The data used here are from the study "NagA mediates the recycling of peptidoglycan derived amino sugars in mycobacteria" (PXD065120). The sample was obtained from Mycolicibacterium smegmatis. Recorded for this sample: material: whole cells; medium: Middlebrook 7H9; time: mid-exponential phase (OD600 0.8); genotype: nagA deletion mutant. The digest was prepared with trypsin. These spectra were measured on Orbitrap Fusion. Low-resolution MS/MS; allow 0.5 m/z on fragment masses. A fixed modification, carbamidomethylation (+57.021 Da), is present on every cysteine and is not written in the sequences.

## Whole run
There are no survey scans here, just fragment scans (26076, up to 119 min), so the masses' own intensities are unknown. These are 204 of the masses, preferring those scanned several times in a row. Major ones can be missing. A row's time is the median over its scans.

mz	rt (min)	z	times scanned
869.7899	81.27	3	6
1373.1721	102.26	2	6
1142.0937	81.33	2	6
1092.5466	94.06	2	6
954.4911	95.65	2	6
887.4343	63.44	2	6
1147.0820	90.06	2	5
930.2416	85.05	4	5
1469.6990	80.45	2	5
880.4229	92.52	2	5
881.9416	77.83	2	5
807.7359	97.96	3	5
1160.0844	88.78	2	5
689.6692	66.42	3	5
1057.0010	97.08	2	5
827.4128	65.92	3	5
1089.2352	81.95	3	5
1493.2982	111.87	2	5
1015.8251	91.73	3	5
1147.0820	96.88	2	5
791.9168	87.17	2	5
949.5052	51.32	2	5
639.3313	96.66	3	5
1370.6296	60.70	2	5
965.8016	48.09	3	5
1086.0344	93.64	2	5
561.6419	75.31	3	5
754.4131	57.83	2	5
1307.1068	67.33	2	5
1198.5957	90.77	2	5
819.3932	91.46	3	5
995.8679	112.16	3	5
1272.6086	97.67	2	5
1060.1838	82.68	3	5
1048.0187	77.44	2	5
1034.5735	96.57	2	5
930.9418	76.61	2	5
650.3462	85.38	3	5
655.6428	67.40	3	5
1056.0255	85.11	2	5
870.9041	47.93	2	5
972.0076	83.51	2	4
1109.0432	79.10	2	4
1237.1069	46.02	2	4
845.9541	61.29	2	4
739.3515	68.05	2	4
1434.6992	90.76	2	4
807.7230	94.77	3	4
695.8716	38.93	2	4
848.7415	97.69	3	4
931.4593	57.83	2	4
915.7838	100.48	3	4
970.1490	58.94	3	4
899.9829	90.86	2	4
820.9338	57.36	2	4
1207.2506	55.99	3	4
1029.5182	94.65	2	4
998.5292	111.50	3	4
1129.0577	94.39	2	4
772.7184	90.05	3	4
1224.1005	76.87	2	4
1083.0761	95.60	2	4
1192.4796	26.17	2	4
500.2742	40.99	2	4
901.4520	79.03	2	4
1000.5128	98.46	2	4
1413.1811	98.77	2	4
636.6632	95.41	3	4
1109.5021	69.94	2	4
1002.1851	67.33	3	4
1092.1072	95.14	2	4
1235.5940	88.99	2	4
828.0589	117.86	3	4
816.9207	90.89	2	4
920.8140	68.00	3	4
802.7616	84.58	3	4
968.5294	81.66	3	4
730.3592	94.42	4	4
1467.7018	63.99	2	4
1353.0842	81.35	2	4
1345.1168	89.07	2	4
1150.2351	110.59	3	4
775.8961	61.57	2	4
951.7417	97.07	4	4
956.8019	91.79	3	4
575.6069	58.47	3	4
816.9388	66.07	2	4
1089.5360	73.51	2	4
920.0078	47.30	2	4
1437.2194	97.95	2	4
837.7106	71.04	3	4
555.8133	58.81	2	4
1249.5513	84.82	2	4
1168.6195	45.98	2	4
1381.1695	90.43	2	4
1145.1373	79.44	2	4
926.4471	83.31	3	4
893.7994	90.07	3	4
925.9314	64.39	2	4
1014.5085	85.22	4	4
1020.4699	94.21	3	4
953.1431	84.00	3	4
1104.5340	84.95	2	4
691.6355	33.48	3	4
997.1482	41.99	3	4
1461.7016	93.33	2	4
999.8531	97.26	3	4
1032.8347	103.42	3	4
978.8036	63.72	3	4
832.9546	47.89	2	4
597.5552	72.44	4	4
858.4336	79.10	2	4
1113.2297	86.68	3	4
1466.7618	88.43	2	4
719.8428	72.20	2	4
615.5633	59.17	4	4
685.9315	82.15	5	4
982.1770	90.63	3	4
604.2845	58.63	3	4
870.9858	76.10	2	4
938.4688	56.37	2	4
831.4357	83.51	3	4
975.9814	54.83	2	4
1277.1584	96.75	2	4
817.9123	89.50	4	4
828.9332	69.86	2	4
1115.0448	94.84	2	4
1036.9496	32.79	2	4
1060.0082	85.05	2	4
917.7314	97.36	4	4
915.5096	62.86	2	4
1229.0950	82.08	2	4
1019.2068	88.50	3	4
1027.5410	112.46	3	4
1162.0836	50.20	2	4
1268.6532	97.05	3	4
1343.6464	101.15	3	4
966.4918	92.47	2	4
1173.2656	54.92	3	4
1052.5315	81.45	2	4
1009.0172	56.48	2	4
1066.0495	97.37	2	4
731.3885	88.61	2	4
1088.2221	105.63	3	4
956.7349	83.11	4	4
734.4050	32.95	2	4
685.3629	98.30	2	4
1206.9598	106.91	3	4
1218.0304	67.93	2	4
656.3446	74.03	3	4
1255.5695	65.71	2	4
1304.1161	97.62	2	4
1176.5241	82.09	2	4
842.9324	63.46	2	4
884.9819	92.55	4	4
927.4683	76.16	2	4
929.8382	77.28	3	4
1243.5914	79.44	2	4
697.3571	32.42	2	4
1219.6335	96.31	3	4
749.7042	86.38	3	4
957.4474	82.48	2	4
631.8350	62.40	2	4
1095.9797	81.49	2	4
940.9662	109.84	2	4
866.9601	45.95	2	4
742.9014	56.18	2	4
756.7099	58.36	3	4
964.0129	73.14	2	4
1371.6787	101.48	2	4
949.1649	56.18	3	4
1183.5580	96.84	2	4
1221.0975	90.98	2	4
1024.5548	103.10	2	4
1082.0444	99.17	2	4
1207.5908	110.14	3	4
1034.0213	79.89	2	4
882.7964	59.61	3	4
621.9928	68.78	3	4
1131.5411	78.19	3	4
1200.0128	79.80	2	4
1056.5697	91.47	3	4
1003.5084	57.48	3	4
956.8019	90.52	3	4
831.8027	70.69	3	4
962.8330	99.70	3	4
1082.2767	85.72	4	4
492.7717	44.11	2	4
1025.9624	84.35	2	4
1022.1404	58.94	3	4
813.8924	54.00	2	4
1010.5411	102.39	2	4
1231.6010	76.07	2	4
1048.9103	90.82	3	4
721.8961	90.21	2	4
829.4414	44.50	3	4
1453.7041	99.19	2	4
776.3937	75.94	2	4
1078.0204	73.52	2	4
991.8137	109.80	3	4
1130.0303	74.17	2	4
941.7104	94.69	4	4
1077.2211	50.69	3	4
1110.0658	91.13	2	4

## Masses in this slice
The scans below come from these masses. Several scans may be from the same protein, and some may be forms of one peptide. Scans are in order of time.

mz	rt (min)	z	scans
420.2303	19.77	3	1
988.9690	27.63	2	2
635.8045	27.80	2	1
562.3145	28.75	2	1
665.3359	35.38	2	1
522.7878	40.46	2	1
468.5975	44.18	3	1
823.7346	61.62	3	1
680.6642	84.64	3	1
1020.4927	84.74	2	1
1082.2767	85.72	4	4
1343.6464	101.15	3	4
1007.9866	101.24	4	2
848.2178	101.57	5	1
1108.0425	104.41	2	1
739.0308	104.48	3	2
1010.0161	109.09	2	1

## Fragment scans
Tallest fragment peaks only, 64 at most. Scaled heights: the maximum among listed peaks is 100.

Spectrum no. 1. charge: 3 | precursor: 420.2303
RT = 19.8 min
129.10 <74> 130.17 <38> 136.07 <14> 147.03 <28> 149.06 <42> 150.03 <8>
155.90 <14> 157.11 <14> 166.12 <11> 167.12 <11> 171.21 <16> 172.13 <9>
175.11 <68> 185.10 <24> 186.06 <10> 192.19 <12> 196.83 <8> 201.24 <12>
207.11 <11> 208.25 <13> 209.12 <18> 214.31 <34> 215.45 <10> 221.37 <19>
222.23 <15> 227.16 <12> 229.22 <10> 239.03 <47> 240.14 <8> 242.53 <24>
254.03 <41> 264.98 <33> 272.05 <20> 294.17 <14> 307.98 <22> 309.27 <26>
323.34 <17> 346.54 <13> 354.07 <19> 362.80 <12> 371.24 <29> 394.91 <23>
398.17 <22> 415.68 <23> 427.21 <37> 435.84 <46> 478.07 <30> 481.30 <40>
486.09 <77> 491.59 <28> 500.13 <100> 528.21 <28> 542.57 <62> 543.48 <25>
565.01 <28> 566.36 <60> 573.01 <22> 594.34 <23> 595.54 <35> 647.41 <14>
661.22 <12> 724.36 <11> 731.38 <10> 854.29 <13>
Best candidate: NRPILHTHDR
Est. probability: 99%
Close rivals: -
Protein: Acyl-CoA dehydrogenase (MSMEG_1387, A0QS85)
Fragment matches: {"b2++": 136.07, "y1+": 175.11, "y3++": 214.31, "y3+": 427.21, "b4+": 481.30, "y4+": 528.21, "b9++": 542.57, "y9++": 573.01, "b5+": 594.34, "b6+": 731.38}

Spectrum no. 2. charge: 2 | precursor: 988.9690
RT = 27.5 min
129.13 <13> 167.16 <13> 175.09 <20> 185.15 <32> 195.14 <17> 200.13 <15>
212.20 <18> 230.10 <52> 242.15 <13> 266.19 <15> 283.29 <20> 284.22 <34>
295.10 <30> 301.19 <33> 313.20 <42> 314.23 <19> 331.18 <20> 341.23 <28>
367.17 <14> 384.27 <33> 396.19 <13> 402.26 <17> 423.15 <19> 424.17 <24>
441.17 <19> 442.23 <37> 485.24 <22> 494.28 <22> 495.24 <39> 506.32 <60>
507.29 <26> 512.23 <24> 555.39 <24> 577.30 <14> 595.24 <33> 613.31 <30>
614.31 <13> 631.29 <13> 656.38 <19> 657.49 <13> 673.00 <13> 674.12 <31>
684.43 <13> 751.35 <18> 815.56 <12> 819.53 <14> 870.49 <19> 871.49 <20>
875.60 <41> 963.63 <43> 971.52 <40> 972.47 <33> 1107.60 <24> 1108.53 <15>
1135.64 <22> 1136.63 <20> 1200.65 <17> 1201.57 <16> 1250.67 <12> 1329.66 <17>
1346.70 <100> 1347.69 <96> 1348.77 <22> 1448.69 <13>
Best candidate: AGTTQATPNGDGSYTLTGHK
Est. probability: 98%
Close rivals: -
Protein: Acyl-CoA dehydrogenase (MSMEG_1387, A0QS85)
Fragment matches: {"b2+": 129.13, "b3-H2O+": 212.20, "b3+": 230.10, "y2-H2O+": 266.19, "y2+": 284.22, "b4-H2O+": 313.20, "b4+": 331.18, "y3+": 341.23, "b5-H2O+": 441.17, "y4+ or b5-NH3+": 442.23, "b6-H2O+": 512.23, "y5+": 555.39, "b7-H2O+": 613.31, "b7+": 631.29, "y6+": 656.38, "y13++": 674.12, "y7+": 819.53, "a10+": 871.49, "y9+": 963.63, "y11+": 1135.64, "y13-NH3+": 1329.66, "y13+": 1346.70, "y13+ M+1": 1347.69}

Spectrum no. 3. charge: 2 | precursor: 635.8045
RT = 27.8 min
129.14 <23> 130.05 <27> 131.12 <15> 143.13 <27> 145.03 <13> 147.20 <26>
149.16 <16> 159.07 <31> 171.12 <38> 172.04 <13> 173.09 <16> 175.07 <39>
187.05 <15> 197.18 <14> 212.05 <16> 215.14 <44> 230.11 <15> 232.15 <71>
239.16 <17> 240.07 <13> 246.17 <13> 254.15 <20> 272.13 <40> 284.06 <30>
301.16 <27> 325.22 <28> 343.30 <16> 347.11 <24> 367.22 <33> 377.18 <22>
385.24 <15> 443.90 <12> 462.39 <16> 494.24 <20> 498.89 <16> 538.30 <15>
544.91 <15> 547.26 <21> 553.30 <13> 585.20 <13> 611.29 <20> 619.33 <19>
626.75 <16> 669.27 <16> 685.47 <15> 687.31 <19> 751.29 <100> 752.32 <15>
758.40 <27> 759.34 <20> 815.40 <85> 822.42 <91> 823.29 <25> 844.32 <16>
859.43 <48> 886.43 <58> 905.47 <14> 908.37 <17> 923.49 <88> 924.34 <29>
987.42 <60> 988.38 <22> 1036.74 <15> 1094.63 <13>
Best candidate: LGITAGM[Oxidation]SM[Oxidation]TEK
Est. probability: 99%
Close rivals: -
Protein: Acyl-CoA dehydrogenase (MSMEG_1387, A0QS85)
Fragment matches: {"y1-H2O+": 129.14, "a2+": 143.13, "y1+": 147.20, "b2+": 171.12, "b4-H2O+": 367.22, "y3+": 377.18, "b4+": 385.24, "y8++": 443.90, "y9++": 494.24, "y5+": 611.29, "p-H2O++": 626.75, "y6+": 758.40, "y7+": 815.40, "y8+": 886.43, "y9+": 987.42, "y9+ M+1": 988.38}

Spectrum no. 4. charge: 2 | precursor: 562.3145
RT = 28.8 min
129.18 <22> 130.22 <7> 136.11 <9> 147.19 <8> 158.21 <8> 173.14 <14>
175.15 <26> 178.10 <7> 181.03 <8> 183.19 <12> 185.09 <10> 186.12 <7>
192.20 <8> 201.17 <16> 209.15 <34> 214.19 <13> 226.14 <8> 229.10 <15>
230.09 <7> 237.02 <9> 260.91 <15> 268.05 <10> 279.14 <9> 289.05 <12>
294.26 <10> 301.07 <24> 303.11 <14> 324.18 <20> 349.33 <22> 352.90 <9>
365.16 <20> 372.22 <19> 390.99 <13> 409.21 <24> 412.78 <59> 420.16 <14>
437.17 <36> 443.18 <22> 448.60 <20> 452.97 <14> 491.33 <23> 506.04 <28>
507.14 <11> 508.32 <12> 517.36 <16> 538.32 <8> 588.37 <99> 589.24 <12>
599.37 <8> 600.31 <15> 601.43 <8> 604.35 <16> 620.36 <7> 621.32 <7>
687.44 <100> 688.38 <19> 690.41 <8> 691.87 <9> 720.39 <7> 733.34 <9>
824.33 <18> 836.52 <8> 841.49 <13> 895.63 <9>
Best candidate: LDAHVATLQR
Est. probability: 99%
Close rivals: -
Protein: Acyl-CoA dehydrogenase (MSMEG_1387, A0QS85)
Fragment matches: {"y1-NH3+": 158.21, "y1+": 175.15, "a2+": 201.17, "b2+": 229.10, "y2+": 303.11, "a4+": 409.21, "y7++": 412.78, "b4+": 437.17, "a5+": 508.32, "y4+": 517.36, "y5+": 588.37, "y5+ M+1": 589.24, "y6+": 687.44, "y6+ M+1": 688.38, "b7-H2O+": 690.41, "y8+": 895.63}

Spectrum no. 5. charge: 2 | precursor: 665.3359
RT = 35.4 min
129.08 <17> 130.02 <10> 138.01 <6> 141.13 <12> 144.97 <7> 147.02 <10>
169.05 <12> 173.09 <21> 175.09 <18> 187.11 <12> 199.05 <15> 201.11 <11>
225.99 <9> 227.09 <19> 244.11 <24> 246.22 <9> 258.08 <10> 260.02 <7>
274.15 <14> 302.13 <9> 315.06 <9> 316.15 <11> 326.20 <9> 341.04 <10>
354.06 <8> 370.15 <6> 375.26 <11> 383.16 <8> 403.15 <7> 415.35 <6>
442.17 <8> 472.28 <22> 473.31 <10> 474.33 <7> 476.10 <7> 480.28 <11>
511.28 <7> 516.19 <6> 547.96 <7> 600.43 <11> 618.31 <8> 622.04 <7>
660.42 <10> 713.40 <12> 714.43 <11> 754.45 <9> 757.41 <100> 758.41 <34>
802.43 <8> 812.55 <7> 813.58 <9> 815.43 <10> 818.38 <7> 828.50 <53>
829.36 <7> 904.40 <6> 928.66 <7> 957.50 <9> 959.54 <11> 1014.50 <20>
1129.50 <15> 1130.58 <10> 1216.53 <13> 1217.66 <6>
Best candidate: LSDGEAPATLAER
Est. probability: 99%
Close rivals: -
Protein: Peptidase M22 glycoprotease (MSMEI_1540, I7FGN3)
Fragment matches: {"a2+": 173.09, "y1+": 175.09, "b2+": 201.11, "b3+": 316.15, "y7-H2O++": 370.15, "y3+": 375.26, "y6+": 660.42, "y7+": 757.41, "y7+ M+1": 758.41, "y8+": 828.50, "y8+ M+1": 829.36, "y9+": 957.50, "y10+": 1014.50, "y11+": 1129.50, "y11+ M+1": 1130.58, "y12+": 1216.53, "y12+ M+1": 1217.66}

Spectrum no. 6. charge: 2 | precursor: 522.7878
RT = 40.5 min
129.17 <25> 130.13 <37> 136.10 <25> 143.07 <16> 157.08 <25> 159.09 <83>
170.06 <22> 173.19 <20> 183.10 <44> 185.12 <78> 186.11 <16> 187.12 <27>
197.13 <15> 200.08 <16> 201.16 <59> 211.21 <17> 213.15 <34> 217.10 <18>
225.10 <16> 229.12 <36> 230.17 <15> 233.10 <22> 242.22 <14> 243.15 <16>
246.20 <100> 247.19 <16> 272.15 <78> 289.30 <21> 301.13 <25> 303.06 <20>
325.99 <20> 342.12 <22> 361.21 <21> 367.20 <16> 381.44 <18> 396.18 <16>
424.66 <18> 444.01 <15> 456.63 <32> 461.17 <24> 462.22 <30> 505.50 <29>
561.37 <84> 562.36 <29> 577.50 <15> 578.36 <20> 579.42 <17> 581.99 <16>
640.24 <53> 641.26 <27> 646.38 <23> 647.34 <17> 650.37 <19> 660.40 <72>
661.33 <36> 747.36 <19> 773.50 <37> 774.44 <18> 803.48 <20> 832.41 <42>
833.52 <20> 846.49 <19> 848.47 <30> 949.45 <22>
Best candidate: GDVLVVTDAR
Est. probability: 99%
Close rivals: -
Protein: Peptidase M22 glycoprotease (MSMEI_1540, I7FGN3)
Fragment matches: {"y1-H2O+": 157.08, "b2+": 173.19, "y2-NH3+": 229.12, "y2+": 246.20, "b3+": 272.15, "y3+": 361.21, "b4-H2O+": 367.20, "y4+": 462.22, "y5+": 561.37, "y5+ M+1": 562.36, "y6+": 660.40, "y6+ M+1": 661.33, "y7+": 773.50, "y7+ M+1": 774.44}

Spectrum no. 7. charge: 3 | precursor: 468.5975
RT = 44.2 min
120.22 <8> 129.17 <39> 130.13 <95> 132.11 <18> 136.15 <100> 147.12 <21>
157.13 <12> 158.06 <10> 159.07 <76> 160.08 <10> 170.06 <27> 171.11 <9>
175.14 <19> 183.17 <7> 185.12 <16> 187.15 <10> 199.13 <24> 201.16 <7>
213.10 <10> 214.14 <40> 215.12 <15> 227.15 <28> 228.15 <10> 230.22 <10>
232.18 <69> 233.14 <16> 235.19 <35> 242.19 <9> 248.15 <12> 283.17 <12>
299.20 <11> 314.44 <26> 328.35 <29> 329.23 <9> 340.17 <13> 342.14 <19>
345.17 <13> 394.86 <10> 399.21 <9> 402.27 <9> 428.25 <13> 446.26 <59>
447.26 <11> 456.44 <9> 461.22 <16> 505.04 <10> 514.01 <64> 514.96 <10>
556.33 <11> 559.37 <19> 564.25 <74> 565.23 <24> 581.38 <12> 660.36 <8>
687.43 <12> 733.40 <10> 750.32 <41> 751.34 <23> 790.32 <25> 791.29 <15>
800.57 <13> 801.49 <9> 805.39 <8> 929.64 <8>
Best candidate: VYDPELKIPTTK
Est. probability: 99%
Close rivals: -
Protein: Acyl-CoA dehydrogenase (MSMEG_1387, A0QS85)
Fragment matches: {"y1-H2O+": 129.17, "y1-NH3+": 130.13, "immonium Y": 136.15, "y1+": 147.12, "y3++": 175.14, "y2-H2O+ or y6+++": 230.22, "a2+": 235.19, "y2+": 248.15, "y4-H2O+": 428.25, "y4+": 446.26, "y4+ M+1": 447.26, "y9++": 514.01, "y5+": 559.37, "y6+": 687.43, "y7+": 800.57, "y7+ M+1": 801.49, "y8+": 929.64}

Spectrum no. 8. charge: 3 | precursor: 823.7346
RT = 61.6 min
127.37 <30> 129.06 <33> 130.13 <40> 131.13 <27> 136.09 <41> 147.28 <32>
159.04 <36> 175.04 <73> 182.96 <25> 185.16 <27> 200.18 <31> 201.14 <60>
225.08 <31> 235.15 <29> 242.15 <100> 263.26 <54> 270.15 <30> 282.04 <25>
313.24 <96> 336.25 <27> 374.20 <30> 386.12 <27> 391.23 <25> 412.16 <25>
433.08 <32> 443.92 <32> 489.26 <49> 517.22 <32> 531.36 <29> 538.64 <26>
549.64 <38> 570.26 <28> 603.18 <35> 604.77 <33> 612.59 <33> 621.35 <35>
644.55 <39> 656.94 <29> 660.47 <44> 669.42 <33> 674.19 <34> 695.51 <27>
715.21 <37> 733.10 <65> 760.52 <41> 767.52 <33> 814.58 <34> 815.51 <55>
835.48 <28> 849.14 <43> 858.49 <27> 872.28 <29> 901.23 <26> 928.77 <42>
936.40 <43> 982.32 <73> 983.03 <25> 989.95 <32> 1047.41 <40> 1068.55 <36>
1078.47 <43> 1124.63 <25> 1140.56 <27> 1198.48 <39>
Best candidate: IQAVVYVAGAENDASFTEDDAKR
Est. probability: 99%
Close rivals: -
Protein: Hydrolase (MSMEG_2669, A0QVR8)
Fragment matches: {"immonium Y": 136.09, "y1+": 175.04, "b2+": 242.15, "b3+": 313.24, "y3+": 374.20, "b4+": 412.16, "y4+": 489.26, "y10++": 570.26, "b13-H2O++": 656.94, "b6+": 674.19, "y6+": 733.10, "y16++": 849.14, "y9+": 1068.55}

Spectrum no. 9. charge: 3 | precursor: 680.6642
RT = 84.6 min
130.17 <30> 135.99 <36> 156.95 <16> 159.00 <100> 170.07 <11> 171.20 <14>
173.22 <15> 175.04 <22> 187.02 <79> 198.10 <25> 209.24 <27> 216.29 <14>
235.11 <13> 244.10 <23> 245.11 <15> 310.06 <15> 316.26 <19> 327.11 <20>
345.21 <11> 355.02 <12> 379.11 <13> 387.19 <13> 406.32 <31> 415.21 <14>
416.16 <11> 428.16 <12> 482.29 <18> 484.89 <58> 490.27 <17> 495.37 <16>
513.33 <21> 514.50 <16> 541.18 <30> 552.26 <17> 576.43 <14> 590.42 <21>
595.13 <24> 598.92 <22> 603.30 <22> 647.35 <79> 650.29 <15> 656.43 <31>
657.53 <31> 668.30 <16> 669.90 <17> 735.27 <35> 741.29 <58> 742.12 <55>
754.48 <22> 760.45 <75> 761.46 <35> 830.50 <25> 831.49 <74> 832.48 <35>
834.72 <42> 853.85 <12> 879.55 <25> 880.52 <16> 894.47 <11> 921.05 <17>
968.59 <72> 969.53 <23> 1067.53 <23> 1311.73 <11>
Best candidate: EGGEWGLDEVHALGALSGSR
Est. probability: 99%
Close rivals: -
Protein: Acyl-CoA dehydrogenase (MSMEG_1387, A0QS85)
Fragment matches: {"y1+": 175.04, "b2+": 187.02, "b3+": 244.10, "y4+": 406.32, "y10++": 484.89, "b5-H2O+": 541.18, "y6+": 590.42, "y12++": 598.92, "y7+": 647.35, "y13++": 656.43, "y15++": 741.29, "y8+": 760.45, "y9+": 831.49, "y9+ M+1": 832.48, "y16++": 834.72, "y10+": 968.59, "y10+ M+1": 969.53, "y11+": 1067.53, "y13+": 1311.73}

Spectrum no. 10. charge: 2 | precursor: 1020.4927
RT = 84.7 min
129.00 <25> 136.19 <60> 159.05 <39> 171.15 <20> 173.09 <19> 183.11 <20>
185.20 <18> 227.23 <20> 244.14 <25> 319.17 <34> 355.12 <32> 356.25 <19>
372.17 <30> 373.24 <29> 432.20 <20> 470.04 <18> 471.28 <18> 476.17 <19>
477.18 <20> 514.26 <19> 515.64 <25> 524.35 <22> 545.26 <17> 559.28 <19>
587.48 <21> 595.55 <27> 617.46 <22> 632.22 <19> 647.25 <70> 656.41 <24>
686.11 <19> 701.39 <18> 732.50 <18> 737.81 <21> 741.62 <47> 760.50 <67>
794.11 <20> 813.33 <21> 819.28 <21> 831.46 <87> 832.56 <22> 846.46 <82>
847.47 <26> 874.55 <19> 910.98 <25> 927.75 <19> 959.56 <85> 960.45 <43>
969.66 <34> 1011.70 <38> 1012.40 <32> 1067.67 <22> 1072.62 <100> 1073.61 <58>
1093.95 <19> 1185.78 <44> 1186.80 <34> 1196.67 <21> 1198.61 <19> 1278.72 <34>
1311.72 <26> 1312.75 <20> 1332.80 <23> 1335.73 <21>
The same neutral mass as scan 9, in a different charge state and at about the same time. Shared peaks include scan 9's b3+, y7+, y8+, y9+, y11+, y13+, y13++ and y15++.
Best candidate: EGGEWGLDEVHALGALSGSR
Est. probability: 99%
Close rivals: -
Protein: Acyl-CoA dehydrogenase (MSMEG_1387, A0QS85)
Fragment matches: {"b3+": 244.14, "y3+": 319.17, "b4-H2O+": 355.12, "b5+": 559.28, "y7+": 647.25, "y13++": 656.41, "a7+": 701.39, "y15++": 741.62, "y8+": 760.50, "y9+": 831.46, "y9+ M+1": 832.56, "y18++": 927.75, "p-H2O++": 1011.70, "y11+": 1067.67, "b10+": 1072.62, "b10+ M+1": 1073.61, "y12+": 1196.67, "y13+": 1311.72, "y13+ M+1": 1312.75}

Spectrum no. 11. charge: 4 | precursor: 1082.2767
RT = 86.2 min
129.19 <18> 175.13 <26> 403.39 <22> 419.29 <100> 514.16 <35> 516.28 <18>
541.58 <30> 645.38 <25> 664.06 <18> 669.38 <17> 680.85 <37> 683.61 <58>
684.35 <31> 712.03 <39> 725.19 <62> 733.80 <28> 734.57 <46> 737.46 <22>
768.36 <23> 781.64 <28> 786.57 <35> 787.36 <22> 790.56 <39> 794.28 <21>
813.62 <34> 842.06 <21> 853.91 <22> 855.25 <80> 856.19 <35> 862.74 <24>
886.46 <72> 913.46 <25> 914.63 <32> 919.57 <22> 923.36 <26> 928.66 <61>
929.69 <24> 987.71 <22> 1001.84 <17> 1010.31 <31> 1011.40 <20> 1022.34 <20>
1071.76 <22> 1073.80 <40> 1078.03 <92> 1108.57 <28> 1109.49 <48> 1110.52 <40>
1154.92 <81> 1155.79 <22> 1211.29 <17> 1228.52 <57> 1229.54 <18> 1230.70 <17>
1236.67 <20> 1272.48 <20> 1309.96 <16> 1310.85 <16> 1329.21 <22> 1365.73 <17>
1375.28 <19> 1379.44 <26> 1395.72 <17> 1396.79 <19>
Best candidate: RLEDALSGASVEHTIEFYPAGHGFAVPDHLSVYDEAAAQR
Est. probability: 99%
Close rivals: -
Protein: Hydrolase (MSMEG_2669, A0QVR8)
Fragment matches: {"a1+": 129.19, "y1+": 175.13, "b4+": 514.16, "y5+": 516.28, "y6+": 645.38, "b13++": 683.61, "b14++": 733.80, "b7-NH3+": 768.36, "y14++": 786.57, "b15++": 790.56, "b23+++": 813.62, "b16++": 855.25, "b25+++": 886.46, "b9+": 913.46, "y8+": 923.36, "b17++": 928.66, "b18++": 1010.31, "y9+": 1022.34, "p-H2O++++": 1078.03, "y10+": 1109.49, "y10+ M+1": 1110.52, "y22++": 1154.92, "b12+": 1228.52, "b12+ M+1": 1229.54, "y24++ or y37+++": 1309.96}

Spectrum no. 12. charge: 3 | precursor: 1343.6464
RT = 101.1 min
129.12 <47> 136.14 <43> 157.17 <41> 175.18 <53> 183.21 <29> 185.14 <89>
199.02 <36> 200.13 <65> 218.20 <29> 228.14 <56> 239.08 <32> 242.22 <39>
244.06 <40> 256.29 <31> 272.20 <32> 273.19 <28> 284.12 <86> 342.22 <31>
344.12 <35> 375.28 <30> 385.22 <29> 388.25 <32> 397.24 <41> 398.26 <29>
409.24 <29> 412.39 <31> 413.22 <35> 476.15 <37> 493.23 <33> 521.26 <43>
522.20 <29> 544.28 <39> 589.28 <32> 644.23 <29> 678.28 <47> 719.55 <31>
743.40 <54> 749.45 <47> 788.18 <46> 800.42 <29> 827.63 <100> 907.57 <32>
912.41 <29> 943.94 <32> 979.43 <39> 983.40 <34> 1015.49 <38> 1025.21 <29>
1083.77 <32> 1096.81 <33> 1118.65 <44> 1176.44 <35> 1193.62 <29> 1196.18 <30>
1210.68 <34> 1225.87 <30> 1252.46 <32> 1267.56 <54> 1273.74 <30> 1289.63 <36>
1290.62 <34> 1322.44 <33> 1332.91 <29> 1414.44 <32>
Best candidate: IAVEDDPDSPHLLADKIQAVVYVAGAENDASFTEDDAK
Est. probability: 90%
Close rivals: -
Protein: Hydrolase (MSMEG_2669, A0QVR8)
Fragment matches: {"y1-H2O+": 129.12, "immonium Y": 136.14, "a2+": 157.17, "b2+": 185.14, "y2-H2O+": 200.13, "y2+": 218.20, "a3+": 256.29, "b3+": 284.12, "a4+": 385.22, "b4+": 413.22, "y6+": 678.28, "b21+++": 743.40, "y8+": 912.41, "b18++": 979.43, "y9+": 983.40, "b19++": 1015.49, "b11+": 1176.44, "b12+": 1289.63, "b12+ M+1": 1290.62}

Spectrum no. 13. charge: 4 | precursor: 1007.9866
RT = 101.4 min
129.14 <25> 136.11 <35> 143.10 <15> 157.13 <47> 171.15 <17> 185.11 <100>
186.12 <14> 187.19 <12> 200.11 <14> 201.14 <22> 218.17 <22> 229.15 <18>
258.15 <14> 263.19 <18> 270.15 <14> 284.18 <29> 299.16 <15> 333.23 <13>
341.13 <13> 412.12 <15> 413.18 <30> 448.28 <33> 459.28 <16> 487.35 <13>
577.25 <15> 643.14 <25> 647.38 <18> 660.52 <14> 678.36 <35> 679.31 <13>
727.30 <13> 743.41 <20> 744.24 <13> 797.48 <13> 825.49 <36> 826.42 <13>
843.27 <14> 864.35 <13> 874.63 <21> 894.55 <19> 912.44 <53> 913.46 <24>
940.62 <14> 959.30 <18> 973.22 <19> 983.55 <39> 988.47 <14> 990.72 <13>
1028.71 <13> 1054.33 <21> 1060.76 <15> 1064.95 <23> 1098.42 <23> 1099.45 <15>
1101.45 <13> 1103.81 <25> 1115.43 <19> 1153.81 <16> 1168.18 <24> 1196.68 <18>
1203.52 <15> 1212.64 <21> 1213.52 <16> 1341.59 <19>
The same neutral mass as scan 12, at another charge and at about the same time. The peaks in common include scan 12's b2+, b3+, b4+, b21+++, y2+, y6+, y8+ and y9+.
Best candidate: IAVEDDPDSPHLLADKIQAVVYVAGAENDASFTEDDAK
Est. probability: 99%
Close rivals: -
Protein: Hydrolase (MSMEG_2669, A0QVR8)
Fragment matches: {"y1-H2O+": 129.14, "immonium Y": 136.11, "a2+": 157.13, "b2+": 185.11, "y2-H2O+": 200.11, "y2-NH3+": 201.14, "y2+": 218.17, "b3+": 284.18, "y3+": 333.23, "b4+": 413.18, "y4+": 448.28, "y5+": 577.25, "b6+": 643.14, "y6+": 678.36, "y6+ M+1": 679.31, "b21+++": 743.41, "y7+": 825.49, "y7+ M+1": 826.42, "y8+": 912.44, "y8+ M+1": 913.46, "y9+": 983.55, "b20++": 1064.95, "y10+": 1098.42, "y10+ M+1": 1099.45, "y33+++": 1168.18, "y11+": 1212.64, "y11+ M+1": 1213.52, "y12+": 1341.59}

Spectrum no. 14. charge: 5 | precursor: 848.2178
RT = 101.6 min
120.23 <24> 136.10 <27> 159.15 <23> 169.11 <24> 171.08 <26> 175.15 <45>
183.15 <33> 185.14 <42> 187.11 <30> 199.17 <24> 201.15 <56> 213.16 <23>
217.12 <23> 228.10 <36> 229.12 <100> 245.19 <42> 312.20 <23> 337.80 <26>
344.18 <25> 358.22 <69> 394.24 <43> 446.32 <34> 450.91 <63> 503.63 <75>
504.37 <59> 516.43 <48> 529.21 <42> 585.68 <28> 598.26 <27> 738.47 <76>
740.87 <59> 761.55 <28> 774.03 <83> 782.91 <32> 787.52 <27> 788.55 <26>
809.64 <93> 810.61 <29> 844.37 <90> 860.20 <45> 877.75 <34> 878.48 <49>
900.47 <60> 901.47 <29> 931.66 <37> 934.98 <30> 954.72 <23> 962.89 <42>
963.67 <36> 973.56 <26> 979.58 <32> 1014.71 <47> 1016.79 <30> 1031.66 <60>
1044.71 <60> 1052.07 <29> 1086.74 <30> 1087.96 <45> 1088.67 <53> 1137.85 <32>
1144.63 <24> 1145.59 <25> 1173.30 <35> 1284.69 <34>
Best candidate: IDEVEYDPAYHELMSVAVSYGLHAAPWADDRPGAHVVR isolated at M+1
Est. probability: 90%
Close rivals: -
Protein: Acyl-CoA dehydrogenase (MSMEG_1387, A0QS85)
Fragment matches: {"immonium Y": 136.10, "immonium W": 159.15, "y1+": 175.15, "y3++": 187.11, "a2+": 201.15, "b2+": 229.12, "b3+": 358.22, "y8++": 446.32, "b10++": 598.26, "y13++": 738.47, "y14++": 774.03, "y17++": 934.98, "y28+++": 1014.71, "b18++": 1031.66, "y19++": 1044.71, "y20++": 1087.96, "y21++": 1137.85, "y22++": 1173.30}

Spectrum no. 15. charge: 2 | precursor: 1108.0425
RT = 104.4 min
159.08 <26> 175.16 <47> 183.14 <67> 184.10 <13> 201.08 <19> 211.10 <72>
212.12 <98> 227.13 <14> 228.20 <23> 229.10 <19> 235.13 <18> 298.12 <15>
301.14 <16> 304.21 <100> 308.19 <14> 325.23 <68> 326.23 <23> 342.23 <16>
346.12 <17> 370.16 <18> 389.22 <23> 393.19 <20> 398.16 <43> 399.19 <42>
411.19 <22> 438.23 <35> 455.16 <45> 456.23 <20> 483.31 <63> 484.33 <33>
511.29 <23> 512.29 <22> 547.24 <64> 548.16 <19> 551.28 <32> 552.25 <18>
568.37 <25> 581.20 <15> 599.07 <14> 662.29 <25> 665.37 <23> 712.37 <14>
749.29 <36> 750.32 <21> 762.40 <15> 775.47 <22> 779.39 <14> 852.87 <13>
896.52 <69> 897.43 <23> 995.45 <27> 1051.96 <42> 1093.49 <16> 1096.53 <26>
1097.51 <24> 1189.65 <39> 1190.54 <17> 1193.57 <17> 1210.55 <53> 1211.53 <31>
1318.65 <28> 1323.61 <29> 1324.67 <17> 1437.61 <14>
Best candidate: IPNWGPINLNTVFSDQDER
Est. probability: 99%
Close rivals: -
Protein: Hydrolase (MSMEG_2669, A0QVR8)
Fragment matches: {"immonium W": 159.08, "y1+": 175.16, "a2+": 183.14, "b2+": 211.10, "y2+": 304.21, "b3-NH3+": 308.19, "b3+": 325.23, "a4+": 483.31, "b4+": 511.29, "y4+": 547.24, "y4+ M+1": 548.16, "b5-NH3+": 551.28, "b5+": 568.37, "y5+": 662.29, "b6+": 665.37, "y6+": 749.29, "y6+ M+1": 750.32, "y15++": 852.87, "y7+": 896.52, "y7+ M+1": 897.43, "y8+": 995.45, "y18++": 1051.96, "y9+": 1096.53, "y10-NH3+": 1193.57, "y10+": 1210.55, "y10+ M+1": 1211.53, "y11+": 1323.61, "y11+ M+1": 1324.67, "y12+": 1437.61}

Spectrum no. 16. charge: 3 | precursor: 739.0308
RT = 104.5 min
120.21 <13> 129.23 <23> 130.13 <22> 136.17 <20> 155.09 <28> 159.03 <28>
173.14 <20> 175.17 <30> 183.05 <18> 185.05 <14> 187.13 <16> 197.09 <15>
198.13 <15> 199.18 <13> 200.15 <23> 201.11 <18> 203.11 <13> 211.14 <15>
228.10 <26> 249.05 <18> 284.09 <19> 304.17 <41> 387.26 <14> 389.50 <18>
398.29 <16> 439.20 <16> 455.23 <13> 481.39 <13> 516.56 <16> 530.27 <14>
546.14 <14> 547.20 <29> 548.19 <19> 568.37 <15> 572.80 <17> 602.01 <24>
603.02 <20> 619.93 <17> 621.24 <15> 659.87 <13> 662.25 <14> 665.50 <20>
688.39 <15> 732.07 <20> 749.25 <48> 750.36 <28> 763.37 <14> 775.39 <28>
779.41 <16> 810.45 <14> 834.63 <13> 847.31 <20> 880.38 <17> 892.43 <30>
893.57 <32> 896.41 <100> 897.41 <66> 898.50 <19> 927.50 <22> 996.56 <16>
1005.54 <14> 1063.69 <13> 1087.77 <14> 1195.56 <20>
The same neutral mass as scan 15, in a different charge state and at about the same time. The peaks in common include that scan's b5+, b6+, y1+, y2+, y4+, y5+, y6+ and y7+.
Best candidate: IPNWGPINLNTVFSDQDER
Est. probability: 99%
Close rivals: -
Protein: Hydrolase (MSMEG_2669, A0QVR8)
Fragment matches: {"immonium F": 120.21, "immonium W": 159.03, "y1+": 175.17, "b2+": 211.14, "y2+": 304.17, "y4-NH3+": 530.27, "y4+": 547.20, "b5+": 568.37, "b11-H2O++": 602.01, "y5+": 662.25, "b6+": 665.50, "y6+": 749.25, "y6+ M+1": 750.36, "b8+": 892.43, "y7+": 896.41, "y7+ M+1": 897.41, "b9+": 1005.54}

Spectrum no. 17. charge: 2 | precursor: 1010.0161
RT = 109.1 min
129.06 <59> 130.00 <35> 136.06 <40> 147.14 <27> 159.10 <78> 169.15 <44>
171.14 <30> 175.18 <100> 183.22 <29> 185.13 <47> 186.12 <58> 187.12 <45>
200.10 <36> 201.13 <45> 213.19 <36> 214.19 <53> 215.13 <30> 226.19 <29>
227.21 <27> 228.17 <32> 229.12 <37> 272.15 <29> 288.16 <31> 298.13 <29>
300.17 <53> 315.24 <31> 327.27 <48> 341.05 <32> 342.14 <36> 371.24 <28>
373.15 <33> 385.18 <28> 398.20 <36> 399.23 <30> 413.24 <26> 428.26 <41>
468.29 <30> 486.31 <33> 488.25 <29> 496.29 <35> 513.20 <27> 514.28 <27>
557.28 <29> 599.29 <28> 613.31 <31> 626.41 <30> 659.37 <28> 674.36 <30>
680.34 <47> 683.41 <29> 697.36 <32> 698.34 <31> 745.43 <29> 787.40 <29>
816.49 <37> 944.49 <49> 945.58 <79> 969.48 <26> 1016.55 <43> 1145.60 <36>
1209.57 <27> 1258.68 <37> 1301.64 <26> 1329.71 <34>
Best candidate: NVLADLAIEAEAATM[Oxidation]LAMR
Est. probability: 65%
Close rivals: NVLADLAIEAEAATMLAM[Oxidation]R 25%
The doubt is over which residue is modified.
Protein: Acyl-CoA dehydrogenase (MSMEG_1387, A0QS85)
Fragment matches (top candidate): {"y1+": 175.18, "a2+": 186.12, "b2+": 214.19, "y2-H2O+": 288.16, "b3+": 327.27, "b4+": 398.20, "b5+": 513.20, "b6+": 626.41, "b7-NH3+": 680.34, "b7+": 697.36, "y11+": 1209.57}

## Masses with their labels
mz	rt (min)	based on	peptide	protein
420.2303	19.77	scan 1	NRPILHTHDR	Acyl-CoA dehydrogenase (A0QS85)
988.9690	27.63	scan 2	AGTTQATPNGDGSYTLTGHK	Acyl-CoA dehydrogenase (A0QS85)
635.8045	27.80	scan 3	LGITAGM[Oxidation]SM[Oxidation]TEK	Acyl-CoA dehydrogenase (A0QS85)
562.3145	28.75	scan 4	LDAHVATLQR	Acyl-CoA dehydrogenase (A0QS85)
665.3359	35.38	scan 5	LSDGEAPATLAER	Peptidase M22 glycoprotease (I7FGN3)
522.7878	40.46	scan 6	GDVLVVTDAR	Peptidase M22 glycoprotease (I7FGN3)
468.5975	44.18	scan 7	VYDPELKIPTTK	Acyl-CoA dehydrogenase (A0QS85)
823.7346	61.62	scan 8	IQAVVYVAGAENDASFTEDDAKR	Hydrolase (A0QVR8)
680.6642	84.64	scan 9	EGGEWGLDEVHALGALSGSR	Acyl-CoA dehydrogenase (A0QS85)
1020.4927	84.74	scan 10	EGGEWGLDEVHALGALSGSR	Acyl-CoA dehydrogenase (A0QS85)
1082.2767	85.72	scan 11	RLEDALSGASVEHTIEFYPAGHGFAVPDHLSVYDEAAAQR	Hydrolase (A0QVR8)
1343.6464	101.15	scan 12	IAVEDDPDSPHLLADKIQAVVYVAGAENDASFTEDDAK	Hydrolase (A0QVR8)
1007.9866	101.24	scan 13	IAVEDDPDSPHLLADKIQAVVYVAGAENDASFTEDDAK	Hydrolase (A0QVR8)
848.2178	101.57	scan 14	IDEVEYDPAYHELMSVAVSYGLHAAPWADDRPGAHVVR isolated at M+1	Acyl-CoA dehydrogenase (A0QS85)
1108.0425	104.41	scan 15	IPNWGPINLNTVFSDQDER	Hydrolase (A0QVR8)
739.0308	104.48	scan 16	IPNWGPINLNTVFSDQDER	Hydrolase (A0QVR8)
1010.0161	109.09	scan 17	NVLADLAIEAEAATM[Oxidation]LAMR (site uncertain)	Acyl-CoA dehydrogenase (A0QS85)

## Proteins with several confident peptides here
- Scans 1, 2, 3, 4, 7, 9, 10, 14 and 17: 8 peptides of Acyl-CoA dehydrogenase (MSMEG_1387, A0QS85). These scans cover residues 41-60, 72-81, 86-123, 168-191, 199-218, 343-361 and 469-478 of its 551 residues.
- Scans 5 and 6: 2 peptides of Peptidase M22 glycoprotease (MSMEI_1540, I7FGN3). These scans cover residues 26-38 and 116-125 of its 218 residues.
- Scans 8, 11, 12, 13, 15 and 16: 4 peptides of Hydrolase (MSMEG_2669, A0QVR8). These scans cover residues 67-85 and 156-233 of its 249 residues.